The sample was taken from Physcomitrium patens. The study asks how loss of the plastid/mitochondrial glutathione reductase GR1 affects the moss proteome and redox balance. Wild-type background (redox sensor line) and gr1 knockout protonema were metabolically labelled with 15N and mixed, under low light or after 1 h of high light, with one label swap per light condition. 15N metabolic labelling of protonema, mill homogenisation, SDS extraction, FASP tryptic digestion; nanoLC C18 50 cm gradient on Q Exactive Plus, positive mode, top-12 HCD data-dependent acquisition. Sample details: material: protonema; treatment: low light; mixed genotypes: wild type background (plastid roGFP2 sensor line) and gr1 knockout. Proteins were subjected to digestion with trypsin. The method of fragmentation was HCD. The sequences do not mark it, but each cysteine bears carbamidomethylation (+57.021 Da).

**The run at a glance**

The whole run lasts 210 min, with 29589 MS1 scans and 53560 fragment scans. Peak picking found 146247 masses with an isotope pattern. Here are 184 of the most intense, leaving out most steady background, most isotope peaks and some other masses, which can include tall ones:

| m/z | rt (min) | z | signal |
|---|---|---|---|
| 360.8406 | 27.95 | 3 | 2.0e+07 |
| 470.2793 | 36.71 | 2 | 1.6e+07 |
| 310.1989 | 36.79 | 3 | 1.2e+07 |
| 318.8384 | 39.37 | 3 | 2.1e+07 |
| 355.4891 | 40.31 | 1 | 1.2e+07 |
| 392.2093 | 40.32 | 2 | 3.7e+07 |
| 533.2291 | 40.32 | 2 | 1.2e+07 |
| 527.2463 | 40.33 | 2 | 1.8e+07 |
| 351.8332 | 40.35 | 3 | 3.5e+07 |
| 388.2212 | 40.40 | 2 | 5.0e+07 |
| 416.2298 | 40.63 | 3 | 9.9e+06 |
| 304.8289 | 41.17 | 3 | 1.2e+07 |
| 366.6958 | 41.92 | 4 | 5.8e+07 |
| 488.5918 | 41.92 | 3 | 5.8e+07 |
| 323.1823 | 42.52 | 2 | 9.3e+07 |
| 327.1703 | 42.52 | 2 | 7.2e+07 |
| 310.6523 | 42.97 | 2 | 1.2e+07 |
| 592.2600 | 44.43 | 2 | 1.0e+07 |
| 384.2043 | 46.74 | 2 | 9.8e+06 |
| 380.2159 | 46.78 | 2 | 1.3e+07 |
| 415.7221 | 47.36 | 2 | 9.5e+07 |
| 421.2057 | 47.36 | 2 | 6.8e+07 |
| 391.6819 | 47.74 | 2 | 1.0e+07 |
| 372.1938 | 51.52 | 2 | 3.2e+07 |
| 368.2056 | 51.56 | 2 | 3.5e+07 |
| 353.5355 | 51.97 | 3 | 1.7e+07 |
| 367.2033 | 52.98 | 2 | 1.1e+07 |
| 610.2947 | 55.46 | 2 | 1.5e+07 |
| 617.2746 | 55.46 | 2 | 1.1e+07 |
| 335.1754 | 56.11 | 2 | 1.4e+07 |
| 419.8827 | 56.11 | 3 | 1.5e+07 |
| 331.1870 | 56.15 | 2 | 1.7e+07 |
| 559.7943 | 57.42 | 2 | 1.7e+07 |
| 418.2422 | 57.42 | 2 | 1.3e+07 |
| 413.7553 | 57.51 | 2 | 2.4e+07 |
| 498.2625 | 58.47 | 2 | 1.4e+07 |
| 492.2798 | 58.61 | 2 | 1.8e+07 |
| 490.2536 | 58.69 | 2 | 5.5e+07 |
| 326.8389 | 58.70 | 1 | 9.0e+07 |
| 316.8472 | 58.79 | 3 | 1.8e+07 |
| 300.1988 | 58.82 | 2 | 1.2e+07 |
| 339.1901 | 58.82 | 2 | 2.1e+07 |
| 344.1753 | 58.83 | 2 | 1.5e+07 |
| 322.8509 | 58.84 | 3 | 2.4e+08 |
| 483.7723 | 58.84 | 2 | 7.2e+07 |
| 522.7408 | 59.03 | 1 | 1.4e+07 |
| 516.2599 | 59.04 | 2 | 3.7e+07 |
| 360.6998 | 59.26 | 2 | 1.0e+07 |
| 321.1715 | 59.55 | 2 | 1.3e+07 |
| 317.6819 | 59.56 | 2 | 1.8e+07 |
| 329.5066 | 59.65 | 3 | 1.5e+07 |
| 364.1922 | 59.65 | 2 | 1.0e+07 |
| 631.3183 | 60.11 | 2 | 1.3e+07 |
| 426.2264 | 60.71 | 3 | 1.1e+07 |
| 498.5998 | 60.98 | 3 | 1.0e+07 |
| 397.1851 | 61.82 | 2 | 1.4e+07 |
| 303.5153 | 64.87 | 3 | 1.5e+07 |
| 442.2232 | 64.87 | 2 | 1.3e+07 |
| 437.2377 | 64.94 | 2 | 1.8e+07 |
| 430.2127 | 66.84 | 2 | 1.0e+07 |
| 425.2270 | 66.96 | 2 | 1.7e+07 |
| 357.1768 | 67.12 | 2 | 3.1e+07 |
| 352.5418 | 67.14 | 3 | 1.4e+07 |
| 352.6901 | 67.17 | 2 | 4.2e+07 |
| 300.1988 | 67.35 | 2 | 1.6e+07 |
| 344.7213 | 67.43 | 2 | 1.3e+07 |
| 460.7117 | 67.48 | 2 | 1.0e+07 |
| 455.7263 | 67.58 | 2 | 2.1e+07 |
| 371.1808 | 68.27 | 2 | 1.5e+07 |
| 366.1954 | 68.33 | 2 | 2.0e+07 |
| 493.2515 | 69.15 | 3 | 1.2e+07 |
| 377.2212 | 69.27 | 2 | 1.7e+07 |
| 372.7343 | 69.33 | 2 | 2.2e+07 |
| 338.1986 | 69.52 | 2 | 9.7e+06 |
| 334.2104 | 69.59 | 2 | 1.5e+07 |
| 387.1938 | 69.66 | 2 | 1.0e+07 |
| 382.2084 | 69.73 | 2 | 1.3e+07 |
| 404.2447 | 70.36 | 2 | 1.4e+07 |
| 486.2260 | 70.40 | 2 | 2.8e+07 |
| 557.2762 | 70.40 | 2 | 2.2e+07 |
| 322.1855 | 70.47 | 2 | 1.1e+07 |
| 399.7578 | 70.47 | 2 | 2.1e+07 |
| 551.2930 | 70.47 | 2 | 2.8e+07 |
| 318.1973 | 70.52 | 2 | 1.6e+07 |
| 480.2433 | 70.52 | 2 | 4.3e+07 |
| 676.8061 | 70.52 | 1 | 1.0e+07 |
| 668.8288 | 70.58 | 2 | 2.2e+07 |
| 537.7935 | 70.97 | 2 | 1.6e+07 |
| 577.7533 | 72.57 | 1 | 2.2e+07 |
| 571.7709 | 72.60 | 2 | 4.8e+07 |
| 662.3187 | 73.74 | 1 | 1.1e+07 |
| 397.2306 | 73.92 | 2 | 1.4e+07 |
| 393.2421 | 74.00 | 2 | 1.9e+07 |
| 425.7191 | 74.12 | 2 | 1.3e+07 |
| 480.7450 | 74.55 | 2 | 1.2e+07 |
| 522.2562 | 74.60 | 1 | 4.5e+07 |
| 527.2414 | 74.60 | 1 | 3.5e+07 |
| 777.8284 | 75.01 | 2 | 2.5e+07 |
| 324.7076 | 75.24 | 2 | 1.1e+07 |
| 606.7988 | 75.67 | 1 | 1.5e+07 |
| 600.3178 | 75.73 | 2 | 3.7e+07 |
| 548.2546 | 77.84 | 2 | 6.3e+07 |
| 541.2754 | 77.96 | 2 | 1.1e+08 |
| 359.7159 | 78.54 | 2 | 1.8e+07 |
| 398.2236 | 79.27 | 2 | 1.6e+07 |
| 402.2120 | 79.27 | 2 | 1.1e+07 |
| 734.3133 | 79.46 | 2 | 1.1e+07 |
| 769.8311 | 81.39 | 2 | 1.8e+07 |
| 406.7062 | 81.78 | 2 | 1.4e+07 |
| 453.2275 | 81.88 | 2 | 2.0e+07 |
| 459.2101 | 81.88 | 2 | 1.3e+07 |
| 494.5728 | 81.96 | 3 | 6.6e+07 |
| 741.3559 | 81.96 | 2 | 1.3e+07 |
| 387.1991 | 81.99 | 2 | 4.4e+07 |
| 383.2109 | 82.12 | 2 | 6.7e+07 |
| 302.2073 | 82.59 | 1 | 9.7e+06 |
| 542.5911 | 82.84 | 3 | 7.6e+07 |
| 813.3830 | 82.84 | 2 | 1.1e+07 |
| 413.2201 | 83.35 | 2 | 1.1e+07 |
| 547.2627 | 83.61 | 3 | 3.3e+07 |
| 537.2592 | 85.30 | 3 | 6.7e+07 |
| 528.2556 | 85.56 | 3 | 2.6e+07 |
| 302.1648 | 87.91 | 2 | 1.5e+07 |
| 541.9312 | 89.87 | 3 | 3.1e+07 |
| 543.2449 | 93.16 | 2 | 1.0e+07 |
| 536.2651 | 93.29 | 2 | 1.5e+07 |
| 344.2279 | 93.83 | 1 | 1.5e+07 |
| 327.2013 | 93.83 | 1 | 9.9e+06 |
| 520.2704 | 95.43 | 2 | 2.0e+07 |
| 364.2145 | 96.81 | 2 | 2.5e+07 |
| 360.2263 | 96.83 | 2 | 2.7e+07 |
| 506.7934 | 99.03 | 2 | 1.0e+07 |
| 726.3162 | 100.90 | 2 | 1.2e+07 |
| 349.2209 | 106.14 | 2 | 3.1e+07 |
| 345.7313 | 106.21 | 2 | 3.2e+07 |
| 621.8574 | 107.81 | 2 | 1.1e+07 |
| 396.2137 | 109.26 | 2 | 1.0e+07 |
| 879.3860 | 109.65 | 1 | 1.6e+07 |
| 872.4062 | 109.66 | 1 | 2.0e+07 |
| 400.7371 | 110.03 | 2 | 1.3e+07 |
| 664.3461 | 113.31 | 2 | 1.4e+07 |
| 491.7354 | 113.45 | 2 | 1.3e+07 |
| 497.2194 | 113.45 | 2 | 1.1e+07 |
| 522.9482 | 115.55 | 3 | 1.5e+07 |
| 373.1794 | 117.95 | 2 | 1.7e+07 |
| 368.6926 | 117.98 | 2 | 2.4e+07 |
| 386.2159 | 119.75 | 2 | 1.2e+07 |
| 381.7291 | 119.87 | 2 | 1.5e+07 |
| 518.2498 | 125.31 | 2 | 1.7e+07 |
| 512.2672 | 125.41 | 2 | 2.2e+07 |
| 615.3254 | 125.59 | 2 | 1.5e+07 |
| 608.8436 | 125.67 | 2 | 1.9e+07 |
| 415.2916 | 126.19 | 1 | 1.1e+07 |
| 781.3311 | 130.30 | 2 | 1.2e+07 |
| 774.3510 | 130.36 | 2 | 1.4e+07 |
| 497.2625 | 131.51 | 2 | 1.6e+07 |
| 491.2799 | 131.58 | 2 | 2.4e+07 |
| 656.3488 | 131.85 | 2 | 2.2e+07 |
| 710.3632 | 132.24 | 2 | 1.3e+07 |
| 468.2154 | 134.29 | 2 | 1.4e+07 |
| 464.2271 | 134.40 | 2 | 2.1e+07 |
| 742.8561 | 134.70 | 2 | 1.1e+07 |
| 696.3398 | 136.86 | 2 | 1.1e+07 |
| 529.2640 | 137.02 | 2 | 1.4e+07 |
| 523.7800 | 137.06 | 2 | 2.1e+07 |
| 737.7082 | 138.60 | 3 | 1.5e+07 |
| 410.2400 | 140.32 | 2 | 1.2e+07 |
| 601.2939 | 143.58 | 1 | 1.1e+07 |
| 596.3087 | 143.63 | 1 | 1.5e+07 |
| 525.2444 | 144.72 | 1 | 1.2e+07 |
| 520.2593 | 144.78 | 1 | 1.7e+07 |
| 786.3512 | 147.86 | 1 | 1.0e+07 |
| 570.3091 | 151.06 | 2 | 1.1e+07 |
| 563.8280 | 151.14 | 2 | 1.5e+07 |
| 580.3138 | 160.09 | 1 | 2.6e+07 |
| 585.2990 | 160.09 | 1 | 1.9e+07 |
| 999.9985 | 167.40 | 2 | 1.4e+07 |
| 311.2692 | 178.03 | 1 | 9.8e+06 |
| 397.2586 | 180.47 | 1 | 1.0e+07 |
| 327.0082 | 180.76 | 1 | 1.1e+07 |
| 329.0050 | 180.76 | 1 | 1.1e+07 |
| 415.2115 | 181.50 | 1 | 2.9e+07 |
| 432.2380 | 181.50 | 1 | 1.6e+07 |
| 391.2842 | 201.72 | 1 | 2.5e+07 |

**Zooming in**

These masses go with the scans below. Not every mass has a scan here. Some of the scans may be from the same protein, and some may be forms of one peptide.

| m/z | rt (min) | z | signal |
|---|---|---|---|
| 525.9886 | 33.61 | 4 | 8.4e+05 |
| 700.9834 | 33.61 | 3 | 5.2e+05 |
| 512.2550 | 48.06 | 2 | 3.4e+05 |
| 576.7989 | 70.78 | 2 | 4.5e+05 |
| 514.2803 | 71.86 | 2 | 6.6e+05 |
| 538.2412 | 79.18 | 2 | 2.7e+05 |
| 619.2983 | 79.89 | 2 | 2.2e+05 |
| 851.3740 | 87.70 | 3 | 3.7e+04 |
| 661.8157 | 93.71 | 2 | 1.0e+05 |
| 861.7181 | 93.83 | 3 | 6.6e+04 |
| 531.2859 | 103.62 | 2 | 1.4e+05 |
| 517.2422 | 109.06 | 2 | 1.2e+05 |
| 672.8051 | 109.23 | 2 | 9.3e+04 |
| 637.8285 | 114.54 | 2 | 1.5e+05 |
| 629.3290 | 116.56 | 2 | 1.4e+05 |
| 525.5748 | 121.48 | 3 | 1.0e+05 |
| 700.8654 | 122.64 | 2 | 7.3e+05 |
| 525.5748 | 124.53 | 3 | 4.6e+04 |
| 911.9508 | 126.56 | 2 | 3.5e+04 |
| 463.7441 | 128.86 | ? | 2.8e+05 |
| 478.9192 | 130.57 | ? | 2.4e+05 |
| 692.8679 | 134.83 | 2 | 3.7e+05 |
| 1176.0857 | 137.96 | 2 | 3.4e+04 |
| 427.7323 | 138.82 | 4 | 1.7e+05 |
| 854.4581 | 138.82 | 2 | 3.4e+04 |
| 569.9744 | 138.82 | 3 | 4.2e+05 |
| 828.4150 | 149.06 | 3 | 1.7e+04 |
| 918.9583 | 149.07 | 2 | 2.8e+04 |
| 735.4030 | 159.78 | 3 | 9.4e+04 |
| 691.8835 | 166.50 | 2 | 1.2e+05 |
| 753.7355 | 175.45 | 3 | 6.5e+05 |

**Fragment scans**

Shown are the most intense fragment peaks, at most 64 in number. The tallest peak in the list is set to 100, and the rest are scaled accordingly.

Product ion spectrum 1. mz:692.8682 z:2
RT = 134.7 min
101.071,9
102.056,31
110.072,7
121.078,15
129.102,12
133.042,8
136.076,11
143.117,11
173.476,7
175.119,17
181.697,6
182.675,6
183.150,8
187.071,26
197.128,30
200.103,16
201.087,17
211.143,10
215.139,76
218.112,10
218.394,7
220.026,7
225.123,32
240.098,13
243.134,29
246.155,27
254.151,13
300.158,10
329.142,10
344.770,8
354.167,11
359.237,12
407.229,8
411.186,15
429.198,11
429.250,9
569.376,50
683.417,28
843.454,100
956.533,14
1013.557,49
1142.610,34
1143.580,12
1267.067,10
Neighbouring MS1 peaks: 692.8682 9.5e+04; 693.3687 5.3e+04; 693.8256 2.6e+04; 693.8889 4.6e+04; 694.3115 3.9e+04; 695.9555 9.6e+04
Best candidate: ELEGICNPIIAR
Estimated probability: 99%
Ions assigned:
101.071,9 ?
102.056,31 a1
110.072,7 ?
121.078,15 ?
129.102,12 ?
133.042,8 imm(C(cam))
136.076,11 ?
143.117,11 ?
173.476,7 ?
175.119,17 y1
181.697,6 ?
182.675,6 ?
183.150,8 internal PI-CO
187.071,26 internal EG
197.128,30 ?
200.103,16 ?
201.087,17 ?
211.143,10 internal PI
215.139,76 a2
218.112,10 ?
218.394,7 ?
220.026,7 ?
225.123,32 b2-H2O
240.098,13 ?
243.134,29 b2
246.155,27 y2
254.151,13 ?
300.158,10 internal LEG
329.142,10 ?
344.770,8 ?
354.167,11 b3-H2O
359.237,12 y3
407.229,8 ?
411.186,15 b4-H2O
429.198,11 b4
429.250,9 ?
569.376,50 y5
683.417,28 y6
843.454,100 y7
956.533,14 y8
1013.557,49 y9
1142.610,34 ?
1143.580,12 ?
1267.067,10 ?

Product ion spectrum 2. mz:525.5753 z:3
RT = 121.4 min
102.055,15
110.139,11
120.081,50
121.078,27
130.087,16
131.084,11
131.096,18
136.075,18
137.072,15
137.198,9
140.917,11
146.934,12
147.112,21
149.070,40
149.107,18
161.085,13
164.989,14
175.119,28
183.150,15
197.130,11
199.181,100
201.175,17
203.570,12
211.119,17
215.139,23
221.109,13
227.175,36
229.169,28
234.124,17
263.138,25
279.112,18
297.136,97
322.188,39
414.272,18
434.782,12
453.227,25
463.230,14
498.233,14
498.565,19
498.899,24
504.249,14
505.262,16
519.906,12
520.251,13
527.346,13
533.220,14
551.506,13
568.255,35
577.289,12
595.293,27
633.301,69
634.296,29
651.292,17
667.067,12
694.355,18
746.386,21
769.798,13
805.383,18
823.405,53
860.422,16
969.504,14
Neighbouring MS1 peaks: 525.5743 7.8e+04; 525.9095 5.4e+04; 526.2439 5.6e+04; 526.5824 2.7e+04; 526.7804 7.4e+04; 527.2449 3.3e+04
Best candidate: ARFEELNM(+15.99)DMFR
Estimated probability: 99%
Ions assigned:
102.055,15 imm(E)
110.139,11 ?
120.081,50 imm(F)
121.078,27 ?
130.087,16 ?
131.084,11 ?
131.096,18 ?
136.075,18 ?
137.072,15 ?
137.198,9 ?
140.917,11 ?
146.934,12 ?
147.112,21 ?
149.070,40 ?
149.107,18 ?
161.085,13 ?
164.989,14 ?
175.119,28 y1
183.150,15 ?
197.130,11 ?
199.181,100 ?
201.175,17 ?
203.570,12 ?
211.119,17 b2-NH3
215.139,23 ?
221.109,13 ?
227.175,36 ?
229.169,28 ?
234.124,17 ?
263.138,25 ?
279.112,18 ?
297.136,97 ?
322.188,39 y2
414.272,18 ?
434.782,12 ?
453.227,25 y3
463.230,14 ?
498.233,14 ?
498.565,19 ?
498.899,24 ?
504.249,14 b4
505.262,16 ?
519.906,12 p-NH3³⁺
520.251,13 ?
527.346,13 ?
533.220,14 ?
551.506,13 ?
568.255,35 y4
577.289,12 ?
595.293,27 ?
633.301,69 b5
634.296,29 ?
651.292,17 y5-CH4SO
667.067,12 ?
694.355,18 ?
746.386,21 b6
769.798,13 ?
805.383,18 ?
823.405,53 ?
860.422,16 b7
969.504,14 ?

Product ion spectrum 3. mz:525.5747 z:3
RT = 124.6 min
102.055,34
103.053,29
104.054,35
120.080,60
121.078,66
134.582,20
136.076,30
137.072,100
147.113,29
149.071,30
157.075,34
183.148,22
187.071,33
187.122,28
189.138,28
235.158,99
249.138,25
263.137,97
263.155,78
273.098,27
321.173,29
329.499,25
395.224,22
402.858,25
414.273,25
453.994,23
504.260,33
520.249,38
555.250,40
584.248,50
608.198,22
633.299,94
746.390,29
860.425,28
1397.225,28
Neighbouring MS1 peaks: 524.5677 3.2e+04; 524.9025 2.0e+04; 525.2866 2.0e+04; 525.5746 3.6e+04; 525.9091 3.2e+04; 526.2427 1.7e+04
The same precursor as scan 2, but 3 min later. A modification may sit on another residue here, which would move the fragments between the two sites. Shared peaks include scan 2's b4, b5, b6 and b7.
Best candidate: ARFEELNMDM(+15.99)FR
Estimated probability: 85%
Close rivals: another sequence or form (15%)
Ions assigned:
102.055,34 imm(E)
103.053,29 ?
104.054,35 imm(M)
120.080,60 imm(F)
121.078,66 ?
134.582,20 ?
136.076,30 ?
137.072,100 ?
147.113,29 ?
149.071,30 ?
157.075,34 ?
183.148,22 ?
187.071,33 ?
187.122,28 ?
189.138,28 ?
235.158,99 ?
249.138,25 ?
263.137,97 ?
263.155,78 ?
273.098,27 ?
321.173,29 ?
329.499,25 ?
395.224,22 ?
402.858,25 ?
414.273,25 ?
453.994,23 ?
504.260,33 b4
520.249,38 y4-CH4SO
555.250,40 ?
584.248,50 y4
608.198,22 ?
633.299,94 b5
746.390,29 b6
860.425,28 b7
1397.225,28 ?

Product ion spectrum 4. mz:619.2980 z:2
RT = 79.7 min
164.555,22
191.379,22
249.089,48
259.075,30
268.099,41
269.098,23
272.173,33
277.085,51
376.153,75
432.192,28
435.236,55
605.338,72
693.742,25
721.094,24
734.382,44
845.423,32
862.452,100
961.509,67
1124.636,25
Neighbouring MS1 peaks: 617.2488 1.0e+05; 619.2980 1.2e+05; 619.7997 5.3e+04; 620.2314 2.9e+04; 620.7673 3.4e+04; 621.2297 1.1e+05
Best candidate: M(+15.99)EVQEGIYPR
Estimated probability: 99%
Ions assigned:
164.555,22 ?
191.379,22 ?
249.089,48 a2
259.075,30 b2-H2O
268.099,41 ?
269.098,23 ?
272.173,33 y2
277.085,51 b2
376.153,75 b3
432.192,28 ?
435.236,55 y3
605.338,72 y5
693.742,25 ?
721.094,24 ?
734.382,44 y6
845.423,32 y7-NH3
862.452,100 ?
961.509,67 y8
1124.636,25 ?

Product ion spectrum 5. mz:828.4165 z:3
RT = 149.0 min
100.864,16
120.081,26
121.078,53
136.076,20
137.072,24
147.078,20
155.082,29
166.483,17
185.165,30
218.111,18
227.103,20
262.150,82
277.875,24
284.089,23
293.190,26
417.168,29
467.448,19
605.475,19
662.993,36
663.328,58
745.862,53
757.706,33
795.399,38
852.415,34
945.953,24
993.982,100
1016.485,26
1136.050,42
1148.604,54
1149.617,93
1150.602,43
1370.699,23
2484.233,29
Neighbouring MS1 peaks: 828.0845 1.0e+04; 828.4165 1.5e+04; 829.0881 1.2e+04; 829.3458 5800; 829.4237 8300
Best candidate: none found

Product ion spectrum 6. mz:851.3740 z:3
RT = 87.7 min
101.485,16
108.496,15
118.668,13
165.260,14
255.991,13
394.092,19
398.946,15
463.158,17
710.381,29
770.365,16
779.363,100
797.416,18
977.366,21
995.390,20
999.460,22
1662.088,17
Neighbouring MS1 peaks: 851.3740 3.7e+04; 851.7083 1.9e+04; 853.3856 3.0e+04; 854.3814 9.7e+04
Best candidate: M(+15.99)YQGGAGGEGAPPSYGGSDSPPSGAGPK
Estimated probability: 60%
Close rivals: another sequence or form (40%)
Ions assigned:
101.485,16 ?
108.496,15 ?
118.668,13 ?
165.260,14 ?
255.991,13 ?
394.092,19 ?
398.946,15 ?
463.158,17 ?
710.381,29 y8
770.365,16 y17-H2O²⁺
779.363,100 y17²⁺
797.416,18 y9
977.366,21 ?
995.390,20 b11
999.460,22 ?
1662.088,17 ?

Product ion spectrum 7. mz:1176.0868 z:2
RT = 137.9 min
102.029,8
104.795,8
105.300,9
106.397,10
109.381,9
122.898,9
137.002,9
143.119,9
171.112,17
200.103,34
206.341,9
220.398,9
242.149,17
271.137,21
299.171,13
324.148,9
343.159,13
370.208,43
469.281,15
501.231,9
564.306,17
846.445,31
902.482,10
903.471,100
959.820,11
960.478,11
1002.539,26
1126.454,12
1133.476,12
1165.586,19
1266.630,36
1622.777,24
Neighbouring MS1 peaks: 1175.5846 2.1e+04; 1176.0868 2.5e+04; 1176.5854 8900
Best candidate: none found

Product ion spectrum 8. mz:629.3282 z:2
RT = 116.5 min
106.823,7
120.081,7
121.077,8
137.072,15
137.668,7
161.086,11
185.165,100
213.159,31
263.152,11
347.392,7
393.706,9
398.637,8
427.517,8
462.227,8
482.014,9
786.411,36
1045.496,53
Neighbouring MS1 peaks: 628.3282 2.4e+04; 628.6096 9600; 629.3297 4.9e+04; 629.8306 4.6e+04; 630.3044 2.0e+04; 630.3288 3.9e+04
Best candidate: LVSGDPNLEWK
Estimated probability: 90%
Ions assigned:
106.823,7 ?
120.081,7 ?
121.077,8 ?
137.072,15 ?
137.668,7 ?
161.086,11 ?
185.165,100 a2
213.159,31 b2
263.152,11 ?
347.392,7 ?
393.706,9 y6²⁺
398.637,8 ?
427.517,8 ?
462.227,8 y3
482.014,9 ?
786.411,36 y6
1045.496,53 y9

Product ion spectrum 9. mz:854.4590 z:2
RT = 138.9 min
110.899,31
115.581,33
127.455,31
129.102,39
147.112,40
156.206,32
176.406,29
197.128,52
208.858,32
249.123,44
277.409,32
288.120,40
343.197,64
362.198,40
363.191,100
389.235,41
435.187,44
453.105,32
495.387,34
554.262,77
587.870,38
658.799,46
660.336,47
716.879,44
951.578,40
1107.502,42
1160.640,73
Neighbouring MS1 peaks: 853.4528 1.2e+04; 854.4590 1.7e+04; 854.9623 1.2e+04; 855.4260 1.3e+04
Best candidate: ASEFIHDVAHIVLEK
Estimated probability: 99%
Ions assigned:
110.899,31 ?
115.581,33 ?
127.455,31 ?
129.102,39 y1-H2O
147.112,40 y1
156.206,32 ?
176.406,29 ?
197.128,52 ?
208.858,32 ?
249.123,44 ?
277.409,32 ?
288.120,40 b3
343.197,64 ?
362.198,40 ?
363.191,100 ?
389.235,41 y3
435.187,44 b4
453.105,32 ?
495.387,34 ?
554.262,77 b10²⁺
587.870,38 ?
658.799,46 ?
660.336,47 b12²⁺
716.879,44 b13²⁺
951.578,40 ?
1107.502,42 b10
1160.640,73 y10

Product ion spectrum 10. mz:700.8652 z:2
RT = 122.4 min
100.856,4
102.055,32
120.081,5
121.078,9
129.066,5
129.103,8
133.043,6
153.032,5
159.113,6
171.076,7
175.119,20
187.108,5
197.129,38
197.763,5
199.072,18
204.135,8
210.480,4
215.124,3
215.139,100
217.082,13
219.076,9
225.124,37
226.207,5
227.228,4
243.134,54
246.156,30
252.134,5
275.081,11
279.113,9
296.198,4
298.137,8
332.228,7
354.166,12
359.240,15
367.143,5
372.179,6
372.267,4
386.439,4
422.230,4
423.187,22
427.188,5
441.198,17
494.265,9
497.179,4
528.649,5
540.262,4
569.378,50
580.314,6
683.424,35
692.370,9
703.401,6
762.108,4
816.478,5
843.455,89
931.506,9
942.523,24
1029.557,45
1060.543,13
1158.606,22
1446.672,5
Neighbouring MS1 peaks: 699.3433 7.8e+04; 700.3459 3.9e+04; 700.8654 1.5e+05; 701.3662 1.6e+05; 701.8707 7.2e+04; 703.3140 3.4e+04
Best candidate: ELESVCNPIIAR
Estimated probability: 99%
Ions assigned:
100.856,4 ?
102.055,32 a1
120.081,5 ?
121.078,9 ?
129.066,5 ?
129.103,8 ?
133.043,6 imm(C(cam))
153.032,5 ?
159.113,6 internal SV-CO
171.076,7 ?
175.119,20 y1
187.108,5 internal SV
197.129,38 ?
197.763,5 ?
199.072,18 internal ES-H2O
204.135,8 ?
210.480,4 ?
215.124,3 ?
215.139,100 a2
217.082,13 internal ES
219.076,9 ?
225.124,37 b2-H2O
226.207,5 ?
227.228,4 ?
243.134,54 b2
246.156,30 y2
252.134,5 ?
275.081,11 internal CN
279.113,9 ?
296.198,4 ?
298.137,8 ?
332.228,7 ?
354.166,12 b3-H2O
359.240,15 y3
367.143,5 ?
372.179,6 b3
372.267,4 ?
386.439,4 ?
422.230,4 y7²⁺
423.187,22 ?
427.188,5 ?
441.198,17 b4-H2O
494.265,9 ?
497.179,4 ?
528.649,5 ?
540.262,4 b5-H2O
569.378,50 y5
580.314,6 ?
683.424,35 y6
692.370,9 ?
703.401,6 ?
762.108,4 ?
816.478,5 ?
843.455,89 y7
931.506,9 ?
942.523,24 y8
1029.557,45 y9
1060.543,13 ?
1158.606,22 y10
1446.672,5 ?

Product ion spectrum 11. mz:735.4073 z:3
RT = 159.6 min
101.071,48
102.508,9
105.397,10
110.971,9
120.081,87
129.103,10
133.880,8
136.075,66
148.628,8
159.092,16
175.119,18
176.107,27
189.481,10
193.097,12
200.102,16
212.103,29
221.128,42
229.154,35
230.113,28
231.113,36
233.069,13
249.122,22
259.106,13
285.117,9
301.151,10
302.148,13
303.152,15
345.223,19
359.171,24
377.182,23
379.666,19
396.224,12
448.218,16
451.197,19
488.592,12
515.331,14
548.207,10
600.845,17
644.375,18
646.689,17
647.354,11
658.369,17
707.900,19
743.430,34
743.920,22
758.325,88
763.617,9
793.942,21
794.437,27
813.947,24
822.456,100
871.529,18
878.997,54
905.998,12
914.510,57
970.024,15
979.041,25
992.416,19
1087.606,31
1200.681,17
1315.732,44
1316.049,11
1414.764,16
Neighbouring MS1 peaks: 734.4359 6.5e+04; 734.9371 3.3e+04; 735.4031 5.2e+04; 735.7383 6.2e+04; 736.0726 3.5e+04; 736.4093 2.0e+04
Best candidate: FTQALGTAVDLTDKVEGLGIR
Estimated probability: 90%
Ions assigned:
101.071,48 imm(Q)
102.508,9 ?
105.397,10 ?
110.971,9 ?
120.081,87 imm(F)
129.103,10 ?
133.880,8 ?
136.075,66 ?
148.628,8 ?
159.092,16 ?
175.119,18 y1
176.107,27 ?
189.481,10 ?
193.097,12 ?
200.102,16 internal QA
212.103,29 internal TQ-H2O
221.128,42 a2
229.154,35 ?
230.113,28 internal TQ
231.113,36 b2-H2O
233.069,13 ?
249.122,22 b2
259.106,13 ?
285.117,9 ?
301.151,10 internal TQA
302.148,13 ?
303.152,15 ?
345.223,19 y3
359.171,24 b3-H2O
377.182,23 b3
379.666,19 ?
396.224,12 ?
448.218,16 b4
451.197,19 ?
488.592,12 ?
515.331,14 y5
548.207,10 ?
600.845,17 y11²⁺
644.375,18 y6
646.689,17 ?
647.354,11 ?
658.369,17 y12²⁺
707.900,19 y13²⁺
743.430,34 y7
743.920,22 ?
758.325,88 ?
763.617,9 ?
793.942,21 y15²⁺
794.437,27 y15²⁺ iso1
813.947,24 y16-NH3²⁺
822.456,100 y16²⁺
871.529,18 y8
878.997,54 y17²⁺
905.998,12 y18-NH3²⁺
914.510,57 y18²⁺
970.024,15 y19-NH3²⁺
979.041,25 ?
992.416,19 ?
1087.606,31 y10
1200.681,17 y11
1315.732,44 y12
1316.049,11 ?
1414.764,16 y13

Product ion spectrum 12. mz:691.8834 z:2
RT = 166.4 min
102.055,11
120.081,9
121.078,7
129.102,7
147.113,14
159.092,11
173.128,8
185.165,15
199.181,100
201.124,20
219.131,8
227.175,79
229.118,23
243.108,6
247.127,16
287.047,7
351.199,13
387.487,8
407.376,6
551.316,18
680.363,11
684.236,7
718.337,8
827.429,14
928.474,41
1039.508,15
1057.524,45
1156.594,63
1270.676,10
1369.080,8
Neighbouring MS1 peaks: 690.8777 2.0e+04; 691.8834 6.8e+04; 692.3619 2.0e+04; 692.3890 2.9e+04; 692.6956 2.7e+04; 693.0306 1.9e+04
Best candidate: ILVETFESLGFK
Estimated probability: 99%
Ions assigned:
102.055,11 imm(E)
120.081,9 imm(F)
121.078,7 ?
129.102,7 y1-H2O
147.113,14 y1
159.092,11 ?
173.128,8 internal SL-CO
185.165,15 ?
199.181,100 a2
201.124,20 internal SL
219.131,8 ?
227.175,79 b2
229.118,23 internal VE
243.108,6 ?
247.127,16 ?
287.047,7 ?
351.199,13 y3
387.487,8 ?
407.376,6 ?
551.316,18 y5
680.363,11 y6
684.236,7 ?
718.337,8 ?
827.429,14 y7
928.474,41 y8
1039.508,15 y9-H2O
1057.524,45 y9
1156.594,63 y10
1270.676,10 ?
1369.080,8 ?

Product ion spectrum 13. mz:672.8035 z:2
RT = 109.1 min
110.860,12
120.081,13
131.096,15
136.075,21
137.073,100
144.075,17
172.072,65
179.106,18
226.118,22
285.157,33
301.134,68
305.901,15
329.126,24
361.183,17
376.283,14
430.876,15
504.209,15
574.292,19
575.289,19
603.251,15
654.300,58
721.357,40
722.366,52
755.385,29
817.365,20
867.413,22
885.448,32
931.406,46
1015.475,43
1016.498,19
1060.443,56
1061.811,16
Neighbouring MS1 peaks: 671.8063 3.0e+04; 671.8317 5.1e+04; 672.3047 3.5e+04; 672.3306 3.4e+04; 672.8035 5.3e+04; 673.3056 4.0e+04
Best candidate: NGLENYAYNMR
Estimated probability: 99%
Ions assigned:
110.860,12 ?
120.081,13 ?
131.096,15 ?
136.075,21 imm(Y)
137.073,100 ?
144.075,17 a2
172.072,65 b2
179.106,18 ?
226.118,22 ?
285.157,33 b3
301.134,68 ?
305.901,15 ?
329.126,24 ?
361.183,17 ?
376.283,14 ?
430.876,15 ?
504.209,15 ?
574.292,19 ?
575.289,19 ?
603.251,15 ?
654.300,58 y5
721.357,40 ?
722.366,52 ?
755.385,29 ?
817.365,20 y6
867.413,22 ?
885.448,32 ?
931.406,46 y7
1015.475,43 ?
1016.498,19 ?
1060.443,56 y8
1061.811,16 ?

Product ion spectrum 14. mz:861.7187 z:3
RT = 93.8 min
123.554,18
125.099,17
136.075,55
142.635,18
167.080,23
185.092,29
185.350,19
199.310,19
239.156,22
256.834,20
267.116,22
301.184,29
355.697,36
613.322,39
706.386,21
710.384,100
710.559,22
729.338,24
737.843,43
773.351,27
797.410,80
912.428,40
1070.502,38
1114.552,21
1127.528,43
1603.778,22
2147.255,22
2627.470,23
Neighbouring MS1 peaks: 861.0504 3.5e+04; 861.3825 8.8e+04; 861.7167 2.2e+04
Best candidate: MYQGGAGGGEGAAPSYGGTDSPPSGAGPK picked at isotope +2
Estimated probability: 90%
Ions assigned:
123.554,18 ?
125.099,17 ?
136.075,55 imm(Y)
142.635,18 ?
167.080,23 internal PS-H2O
185.092,29 internal PS
185.350,19 ?
199.310,19 ?
239.156,22 ?
256.834,20 ?
267.116,22 a2
301.184,29 y3
355.697,36 y8²⁺
613.322,39 y7
706.386,21 ?
710.384,100 y8
710.559,22 ?
729.338,24 y16-NH3²⁺
737.843,43 y16²⁺
773.351,27 y17²⁺
797.410,80 y9
912.428,40 y10
1070.502,38 y12
1114.552,21 ?
1127.528,43 y13
1603.778,22 ?
2147.255,22 ?
2627.470,23 ?

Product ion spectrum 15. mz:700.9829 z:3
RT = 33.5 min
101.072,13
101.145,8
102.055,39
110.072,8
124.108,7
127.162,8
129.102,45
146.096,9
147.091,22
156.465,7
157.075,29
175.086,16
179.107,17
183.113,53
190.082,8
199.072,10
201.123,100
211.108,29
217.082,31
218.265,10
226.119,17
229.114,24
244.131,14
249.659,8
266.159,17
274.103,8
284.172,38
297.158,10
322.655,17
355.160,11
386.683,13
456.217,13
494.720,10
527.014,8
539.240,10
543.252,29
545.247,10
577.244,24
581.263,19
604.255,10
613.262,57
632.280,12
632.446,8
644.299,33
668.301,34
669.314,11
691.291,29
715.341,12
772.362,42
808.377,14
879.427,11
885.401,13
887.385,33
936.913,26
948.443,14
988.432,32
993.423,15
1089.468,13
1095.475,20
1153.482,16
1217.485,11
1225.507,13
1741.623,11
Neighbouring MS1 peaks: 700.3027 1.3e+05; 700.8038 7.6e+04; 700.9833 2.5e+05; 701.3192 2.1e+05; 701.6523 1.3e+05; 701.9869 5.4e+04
Best candidate: EVEDKPQASETDGATSGDHK
Estimated probability: 90%
Ions assigned:
101.072,13 imm(Q)
101.145,8 ?
102.055,39 a1
110.072,8 imm(H)
124.108,7 ?
127.162,8 ?
129.102,45 y1-H2O
146.096,9 ?
147.091,22 ?
156.465,7 ?
157.075,29 ?
175.086,16 ?
179.107,17 ?
183.113,53 ?
190.082,8 ?
199.072,10 internal SE-H2O
201.123,100 a2
211.108,29 b2-H2O
217.082,31 internal SE
218.265,10 ?
226.119,17 internal PQ
229.114,24 b2
244.131,14 internal DK
249.659,8 ?
266.159,17 y2-H2O
274.103,8 internal TDG
284.172,38 y2
297.158,10 internal PQA
322.655,17 y6²⁺
355.160,11 ?
386.683,13 y8²⁺
456.217,13 y4
494.720,10 y10²⁺
527.014,8 ?
539.240,10 ?
543.252,29 y5
545.247,10 ?
577.244,24 ?
581.263,19 ?
604.255,10 ?
613.262,57 ?
632.280,12 ?
632.446,8 ?
644.299,33 y6
668.301,34 ?
669.314,11 ?
691.291,29 ?
715.341,12 y7
772.362,42 y8
808.377,14 b7-H2O
879.427,11 b8-H2O
885.401,13 ?
887.385,33 y9
936.913,26 y18²⁺
948.443,14 ?
988.432,32 y10
993.423,15 ?
1089.468,13 ?
1095.475,20 ?
1153.482,16 ?
1217.485,11 ?
1225.507,13 ?
1741.623,11 ?

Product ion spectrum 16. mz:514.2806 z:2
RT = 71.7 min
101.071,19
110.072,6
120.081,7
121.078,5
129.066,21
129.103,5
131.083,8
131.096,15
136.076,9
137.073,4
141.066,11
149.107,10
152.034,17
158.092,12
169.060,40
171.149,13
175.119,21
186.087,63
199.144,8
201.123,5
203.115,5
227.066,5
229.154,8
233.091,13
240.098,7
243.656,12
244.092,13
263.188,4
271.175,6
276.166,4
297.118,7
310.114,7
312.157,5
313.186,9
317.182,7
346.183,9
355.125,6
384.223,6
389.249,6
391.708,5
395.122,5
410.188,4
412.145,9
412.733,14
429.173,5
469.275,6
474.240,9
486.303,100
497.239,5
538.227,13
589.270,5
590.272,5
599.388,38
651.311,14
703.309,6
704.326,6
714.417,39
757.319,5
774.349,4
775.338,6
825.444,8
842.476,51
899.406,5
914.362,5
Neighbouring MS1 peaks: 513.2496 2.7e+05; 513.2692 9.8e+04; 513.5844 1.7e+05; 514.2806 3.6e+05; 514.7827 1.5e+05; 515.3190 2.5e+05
Best candidate: GQQDIPLTR
Estimated probability: 99%
Ions assigned:
101.071,19 imm(Q)
110.072,6 ?
120.081,7 ?
121.078,5 ?
129.066,21 ?
129.103,5 ?
131.083,8 ?
131.096,15 ?
136.076,9 ?
137.073,4 ?
141.066,11 ?
149.107,10 ?
152.034,17 ?
158.092,12 a2
169.060,40 b2-NH3
171.149,13 ?
175.119,21 y1
186.087,63 b2
199.144,8 ?
201.123,5 ?
203.115,5 ?
227.066,5 ?
229.154,8 ?
233.091,13 ?
240.098,7 ?
243.656,12 y4²⁺
244.092,13 internal QD
263.188,4 ?
271.175,6 ?
276.166,4 y2
297.118,7 b3-NH3
310.114,7 ?
312.157,5 ?
313.186,9 ?
317.182,7 ?
346.183,9 ?
355.125,6 ?
384.223,6 ?
389.249,6 y3
391.708,5 ?
395.122,5 ?
410.188,4 ?
412.145,9 b4-NH3
412.733,14 y7-H2O²⁺
429.173,5 b4
469.275,6 y4-NH3
474.240,9 ?
486.303,100 y4
497.239,5 ?
538.227,13 ?
589.270,5 ?
590.272,5 ?
599.388,38 y5
651.311,14 ?
703.309,6 ?
704.326,6 ?
714.417,39 y6
757.319,5 ?
774.349,4 ?
775.338,6 ?
825.444,8 y7-NH3
842.476,51 y7
899.406,5 ?
914.362,5 ?

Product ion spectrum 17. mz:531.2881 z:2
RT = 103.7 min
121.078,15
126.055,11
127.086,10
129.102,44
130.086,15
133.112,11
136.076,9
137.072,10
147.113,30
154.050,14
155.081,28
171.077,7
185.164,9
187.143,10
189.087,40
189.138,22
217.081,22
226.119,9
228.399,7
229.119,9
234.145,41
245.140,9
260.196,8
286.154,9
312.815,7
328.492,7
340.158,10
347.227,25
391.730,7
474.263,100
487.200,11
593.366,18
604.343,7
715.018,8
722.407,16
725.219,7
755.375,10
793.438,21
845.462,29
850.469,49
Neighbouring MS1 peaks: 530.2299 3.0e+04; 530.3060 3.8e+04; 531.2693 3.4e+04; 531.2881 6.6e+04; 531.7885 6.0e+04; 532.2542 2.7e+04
Best candidate: GGPGAEFVLSK
Estimated probability: 99%
Ions assigned:
121.078,15 ?
126.055,11 ?
127.086,10 internal GP-CO
129.102,44 y1-H2O
130.086,15 y1-NH3
133.112,11 ?
136.076,9 ?
137.072,10 ?
147.113,30 y1
154.050,14 ?
155.081,28 internal GP
171.077,7 ?
185.164,9 ?
187.143,10 ?
189.087,40 ?
189.138,22 ?
217.081,22 ?
226.119,9 internal PGA
228.399,7 ?
229.119,9 ?
234.145,41 y2
245.140,9 ?
260.196,8 ?
286.154,9 ?
312.815,7 ?
328.492,7 ?
340.158,10 b5
347.227,25 y3
391.730,7 ?
474.263,100 y9²⁺
487.200,11 ?
593.366,18 y5
604.343,7 ?
715.018,8 ?
722.407,16 y6
725.219,7 ?
755.375,10 ?
793.438,21 y7
845.462,29 ?
850.469,49 y8

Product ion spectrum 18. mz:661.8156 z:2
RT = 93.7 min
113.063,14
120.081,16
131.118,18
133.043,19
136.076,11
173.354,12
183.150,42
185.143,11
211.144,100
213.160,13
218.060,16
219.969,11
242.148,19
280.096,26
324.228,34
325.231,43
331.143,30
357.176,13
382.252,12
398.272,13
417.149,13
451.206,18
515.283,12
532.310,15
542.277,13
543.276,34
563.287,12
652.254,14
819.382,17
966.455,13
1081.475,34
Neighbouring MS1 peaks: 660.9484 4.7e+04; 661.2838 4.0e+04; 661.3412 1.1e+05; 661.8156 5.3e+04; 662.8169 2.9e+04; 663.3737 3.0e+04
Best candidate: IQDFGDDGGSALK
Estimated probability: 90%
Ions assigned:
113.063,14 ?
120.081,16 imm(F)
131.118,18 ?
133.043,19 ?
136.076,11 ?
173.354,12 ?
183.150,42 ?
185.143,11 ?
211.144,100 ?
213.160,13 ?
218.060,16 ?
219.969,11 ?
242.148,19 b2
280.096,26 ?
324.228,34 ?
325.231,43 ?
331.143,30 ?
357.176,13 b3
382.252,12 ?
398.272,13 ?
417.149,13 ?
451.206,18 ?
515.283,12 y6-NH3
532.310,15 y6
542.277,13 ?
543.276,34 ?
563.287,12 ?
652.254,14 ?
819.382,17 y9
966.455,13 y10
1081.475,34 y11

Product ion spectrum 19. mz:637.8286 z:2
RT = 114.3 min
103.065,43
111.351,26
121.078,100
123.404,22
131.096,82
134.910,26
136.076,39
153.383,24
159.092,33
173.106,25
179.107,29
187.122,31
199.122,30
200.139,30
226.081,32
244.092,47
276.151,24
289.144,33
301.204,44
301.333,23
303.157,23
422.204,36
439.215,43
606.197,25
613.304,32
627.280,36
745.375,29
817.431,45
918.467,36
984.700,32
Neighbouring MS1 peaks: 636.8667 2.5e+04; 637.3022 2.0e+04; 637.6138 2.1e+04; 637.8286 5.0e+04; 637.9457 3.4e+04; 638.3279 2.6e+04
Best candidate: ENLTLGEIEEK
Estimated probability: 90%
Ions assigned:
103.065,43 ?
111.351,26 ?
121.078,100 ?
123.404,22 ?
131.096,82 ?
134.910,26 ?
136.076,39 ?
153.383,24 ?
159.092,33 ?
173.106,25 ?
179.107,29 ?
187.122,31 ?
199.122,30 ?
200.139,30 ?
226.081,32 b2-H2O
244.092,47 b2
276.151,24 y2
289.144,33 ?
301.204,44 ?
301.333,23 ?
303.157,23 ?
422.204,36 ?
439.215,43 ?
606.197,25 ?
613.304,32 ?
627.280,36 ?
745.375,29 ?
817.431,45 y7
918.467,36 y8
984.700,32 ?

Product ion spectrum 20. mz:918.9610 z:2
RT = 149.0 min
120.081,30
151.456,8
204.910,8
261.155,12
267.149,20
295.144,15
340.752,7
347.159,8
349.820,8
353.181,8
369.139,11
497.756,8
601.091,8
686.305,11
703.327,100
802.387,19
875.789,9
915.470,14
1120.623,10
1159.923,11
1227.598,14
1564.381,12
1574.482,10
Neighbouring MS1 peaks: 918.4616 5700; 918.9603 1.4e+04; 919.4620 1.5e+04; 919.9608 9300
Best candidate: FFEEQLQIVPTDENK
Estimated probability: 90%
Ions assigned:
120.081,30 imm(F)
151.456,8 ?
204.910,8 ?
261.155,12 y2
267.149,20 a2
295.144,15 b2
340.752,7 ?
347.159,8 ?
349.820,8 ?
353.181,8 ?
369.139,11 ?
497.756,8 ?
601.091,8 ?
686.305,11 y6-NH3
703.327,100 y6
802.387,19 y7
875.789,9 ?
915.470,14 y8
1120.623,10 ?
1159.923,11 ?
1227.598,14 ?
1564.381,12 ?
1574.482,10 ?

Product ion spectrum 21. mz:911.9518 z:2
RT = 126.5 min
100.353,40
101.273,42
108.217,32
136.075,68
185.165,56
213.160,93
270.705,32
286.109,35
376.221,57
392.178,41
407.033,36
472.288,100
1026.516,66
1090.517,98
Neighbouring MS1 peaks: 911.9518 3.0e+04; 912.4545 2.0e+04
Best candidate: IVYLDEPTTGM(+15.99)DPVTR
Estimated probability: 90%
Ions assigned:
100.353,40 ?
101.273,42 ?
108.217,32 ?
136.075,68 imm(Y)
185.165,56 a2
213.160,93 b2
270.705,32 ?
286.109,35 ?
376.221,57 b3
392.178,41 ?
407.033,36 ?
472.288,100 y4
1026.516,66 y10-CH4SO
1090.517,98 y10

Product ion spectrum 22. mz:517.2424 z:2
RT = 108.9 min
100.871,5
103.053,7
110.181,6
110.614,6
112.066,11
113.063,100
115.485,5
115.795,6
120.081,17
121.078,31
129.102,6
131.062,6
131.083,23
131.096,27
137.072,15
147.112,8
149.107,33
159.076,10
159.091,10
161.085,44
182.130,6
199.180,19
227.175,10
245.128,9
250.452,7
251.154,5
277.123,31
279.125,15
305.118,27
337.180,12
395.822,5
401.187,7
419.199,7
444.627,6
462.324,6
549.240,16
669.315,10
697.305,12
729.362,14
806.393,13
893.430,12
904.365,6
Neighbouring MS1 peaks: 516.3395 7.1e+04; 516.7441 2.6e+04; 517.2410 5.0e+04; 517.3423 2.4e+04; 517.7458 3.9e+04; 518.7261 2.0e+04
Best candidate: no peptide assigned

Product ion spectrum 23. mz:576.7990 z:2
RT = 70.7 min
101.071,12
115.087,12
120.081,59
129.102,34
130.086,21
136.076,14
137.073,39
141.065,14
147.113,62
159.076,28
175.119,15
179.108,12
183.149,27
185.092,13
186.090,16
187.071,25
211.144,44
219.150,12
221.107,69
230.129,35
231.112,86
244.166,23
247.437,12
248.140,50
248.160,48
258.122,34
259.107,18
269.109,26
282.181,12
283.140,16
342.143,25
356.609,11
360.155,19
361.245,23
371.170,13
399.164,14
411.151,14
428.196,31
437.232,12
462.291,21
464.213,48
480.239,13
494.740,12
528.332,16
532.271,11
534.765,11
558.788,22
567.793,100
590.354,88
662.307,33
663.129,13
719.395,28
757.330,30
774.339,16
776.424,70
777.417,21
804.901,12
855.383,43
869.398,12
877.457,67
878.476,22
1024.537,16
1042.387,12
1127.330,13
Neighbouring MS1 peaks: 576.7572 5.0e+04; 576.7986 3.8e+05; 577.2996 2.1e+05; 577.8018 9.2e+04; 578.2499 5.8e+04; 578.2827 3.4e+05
Best candidate: QFTGEGATLTK
Estimated probability: 99%
Ions assigned:
101.071,12 a1
115.087,12 ?
120.081,59 imm(F)
129.102,34 y1-H2O
130.086,21 y1-NH3
136.076,14 ?
137.073,39 ?
141.065,14 internal TG-H2O
147.113,62 y1
159.076,28 internal TG
175.119,15 ?
179.108,12 ?
183.149,27 ?
185.092,13 ?
186.090,16 ?
187.071,25 internal GE
211.144,44 ?
219.150,12 ?
221.107,69 ?
230.129,35 ?
231.112,86 ?
244.166,23 ?
247.437,12 ?
248.140,50 a2
248.160,48 y2
258.122,34 b2-H2O
259.107,18 b2-NH3
269.109,26 ?
282.181,12 ?
283.140,16 ?
342.143,25 ?
356.609,11 ?
360.155,19 b3-NH3
361.245,23 y3
371.170,13 ?
399.164,14 ?
411.151,14 ?
428.196,31 ?
437.232,12 ?
462.291,21 y4
464.213,48 ?
480.239,13 ?
494.740,12 ?
528.332,16 ?
532.271,11 ?
534.765,11 ?
558.788,22 ?
567.793,100 p-H2O²⁺
590.354,88 y6
662.307,33 ?
663.129,13 ?
719.395,28 y7
757.330,30 ?
774.339,16 b8-H2O
776.424,70 y8
777.417,21 ?
804.901,12 ?
855.383,43 ?
869.398,12 ?
877.457,67 y9
878.476,22 ?
1024.537,16 y10
1042.387,12 ?
1127.330,13 ?

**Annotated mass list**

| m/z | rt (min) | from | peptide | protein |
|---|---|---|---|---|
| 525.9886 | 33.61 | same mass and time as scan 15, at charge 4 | EVEDKPQASETDGATSGDHK | Uncharacterized protein (A9TQB2) |
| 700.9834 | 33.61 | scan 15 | EVEDKPQASETDGATSGDHK | Uncharacterized protein (A9TQB2) |
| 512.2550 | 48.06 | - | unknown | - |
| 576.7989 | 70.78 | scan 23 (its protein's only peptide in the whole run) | QFTGEGATLTK | Uncharacterized protein (A0A2K1K7T6) (rests on one peptide) |
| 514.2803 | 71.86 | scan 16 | GQQDIPLTR | ycf4 |
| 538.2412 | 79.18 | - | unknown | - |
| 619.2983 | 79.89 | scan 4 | M(+15.99)EVQEGIYPR | ycf4 |
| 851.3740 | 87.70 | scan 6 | M(+15.99)YQGGAGGEGAPPSYGGSDSPPSGAGPK (uncertain) | Uncharacterized protein (A9RCV9), if the peptide is right |
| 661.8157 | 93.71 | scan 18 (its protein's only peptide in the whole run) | IQDFGDDGGSALK | HR-like lesion-inducer (A9TAW7) (rests on one peptide) |
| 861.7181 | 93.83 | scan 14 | MYQGGAGGGEGAAPSYGGTDSPPSGAGPK picked at isotope +2 | a variant or close relative of Uncharacterized protein (A9RCV9) |
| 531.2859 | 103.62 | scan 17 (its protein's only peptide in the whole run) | GGPGAEFVLSK | NADH:ubiquinone oxidoreductase-like 20kDa subunit domain-containing protein (A0A2K1JDX4) (rests on one peptide) |
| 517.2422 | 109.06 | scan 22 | unknown | - |
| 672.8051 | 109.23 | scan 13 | NGLENYAYNMR | Uncharacterized protein (A9RCV9) |
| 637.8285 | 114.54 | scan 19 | ENLTLGEIEEK | ycf4 |
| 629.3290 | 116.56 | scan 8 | LVSGDPNLEWK | ABC transporter domain-containing protein (A9T1J1) |
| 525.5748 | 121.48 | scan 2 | ARFEELNM(+15.99)DMFR | Uncharacterized protein (A9RCV9) |
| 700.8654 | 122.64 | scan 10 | ELESVCNPIIAR | a variant or close relative of Uncharacterized protein (A9RCV9) |
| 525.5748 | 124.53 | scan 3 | ARFEELNMDM(+15.99)FR | Uncharacterized protein (A9RCV9) |
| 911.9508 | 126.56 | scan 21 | IVYLDEPTTGM(+15.99)DPVTR | ABC transporter domain-containing protein (A9T1J1) |
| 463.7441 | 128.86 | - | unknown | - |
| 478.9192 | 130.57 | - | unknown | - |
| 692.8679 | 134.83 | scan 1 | ELEGICNPIIAR | Uncharacterized protein (A9RCV9) |
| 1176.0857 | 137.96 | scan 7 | unknown | - |
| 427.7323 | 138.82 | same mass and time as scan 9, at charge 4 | ASEFIHDVAHIVLEK | Uncharacterized protein (A9TQB2) |
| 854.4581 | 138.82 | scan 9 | ASEFIHDVAHIVLEK | Uncharacterized protein (A9TQB2) |
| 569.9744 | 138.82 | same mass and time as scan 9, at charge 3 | ASEFIHDVAHIVLEK | Uncharacterized protein (A9TQB2) |
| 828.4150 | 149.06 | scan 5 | unknown | - |
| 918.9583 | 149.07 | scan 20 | FFEEQLQIVPTDENK | ABC transporter domain-containing protein (A9T1J1) |
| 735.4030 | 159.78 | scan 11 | FTQALGTAVDLTDKVEGLGIR | Glutaredoxin-dependent peroxiredoxin (A0A2K1JL46) |
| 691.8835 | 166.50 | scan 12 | ILVETFESLGFK | Aminotransferase class I/classII large domain-containing protein (A0A2K1JMW5) |
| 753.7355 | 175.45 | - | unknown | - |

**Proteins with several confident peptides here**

- Scans 1, 2, 3, 10, 13 and 14: 5 peptides of Uncharacterized protein (LOC112284680, A9RCV9) or of its close relatives. Scan 6 may belong here too.
- Scans 4, 16 and 19: 3 peptides of Photosystem I assembly protein Ycf4 (ycf4, Q6YXR4). These scans cover residues 130-139, 148-156 and 159-169 of its 184 residues.
- Scans 8, 20 and 21: 3 peptides of ABC transporter domain-containing protein (LOC112291235, A9T1J1). These scans cover residues 210-220, 697-712 and 801-815 of its 962 residues.
- Scans 9 and 15: 2 peptides of Uncharacterized protein (LOC112281545, A9TQB2). These scans cover residues 21-55 of its 196 residues.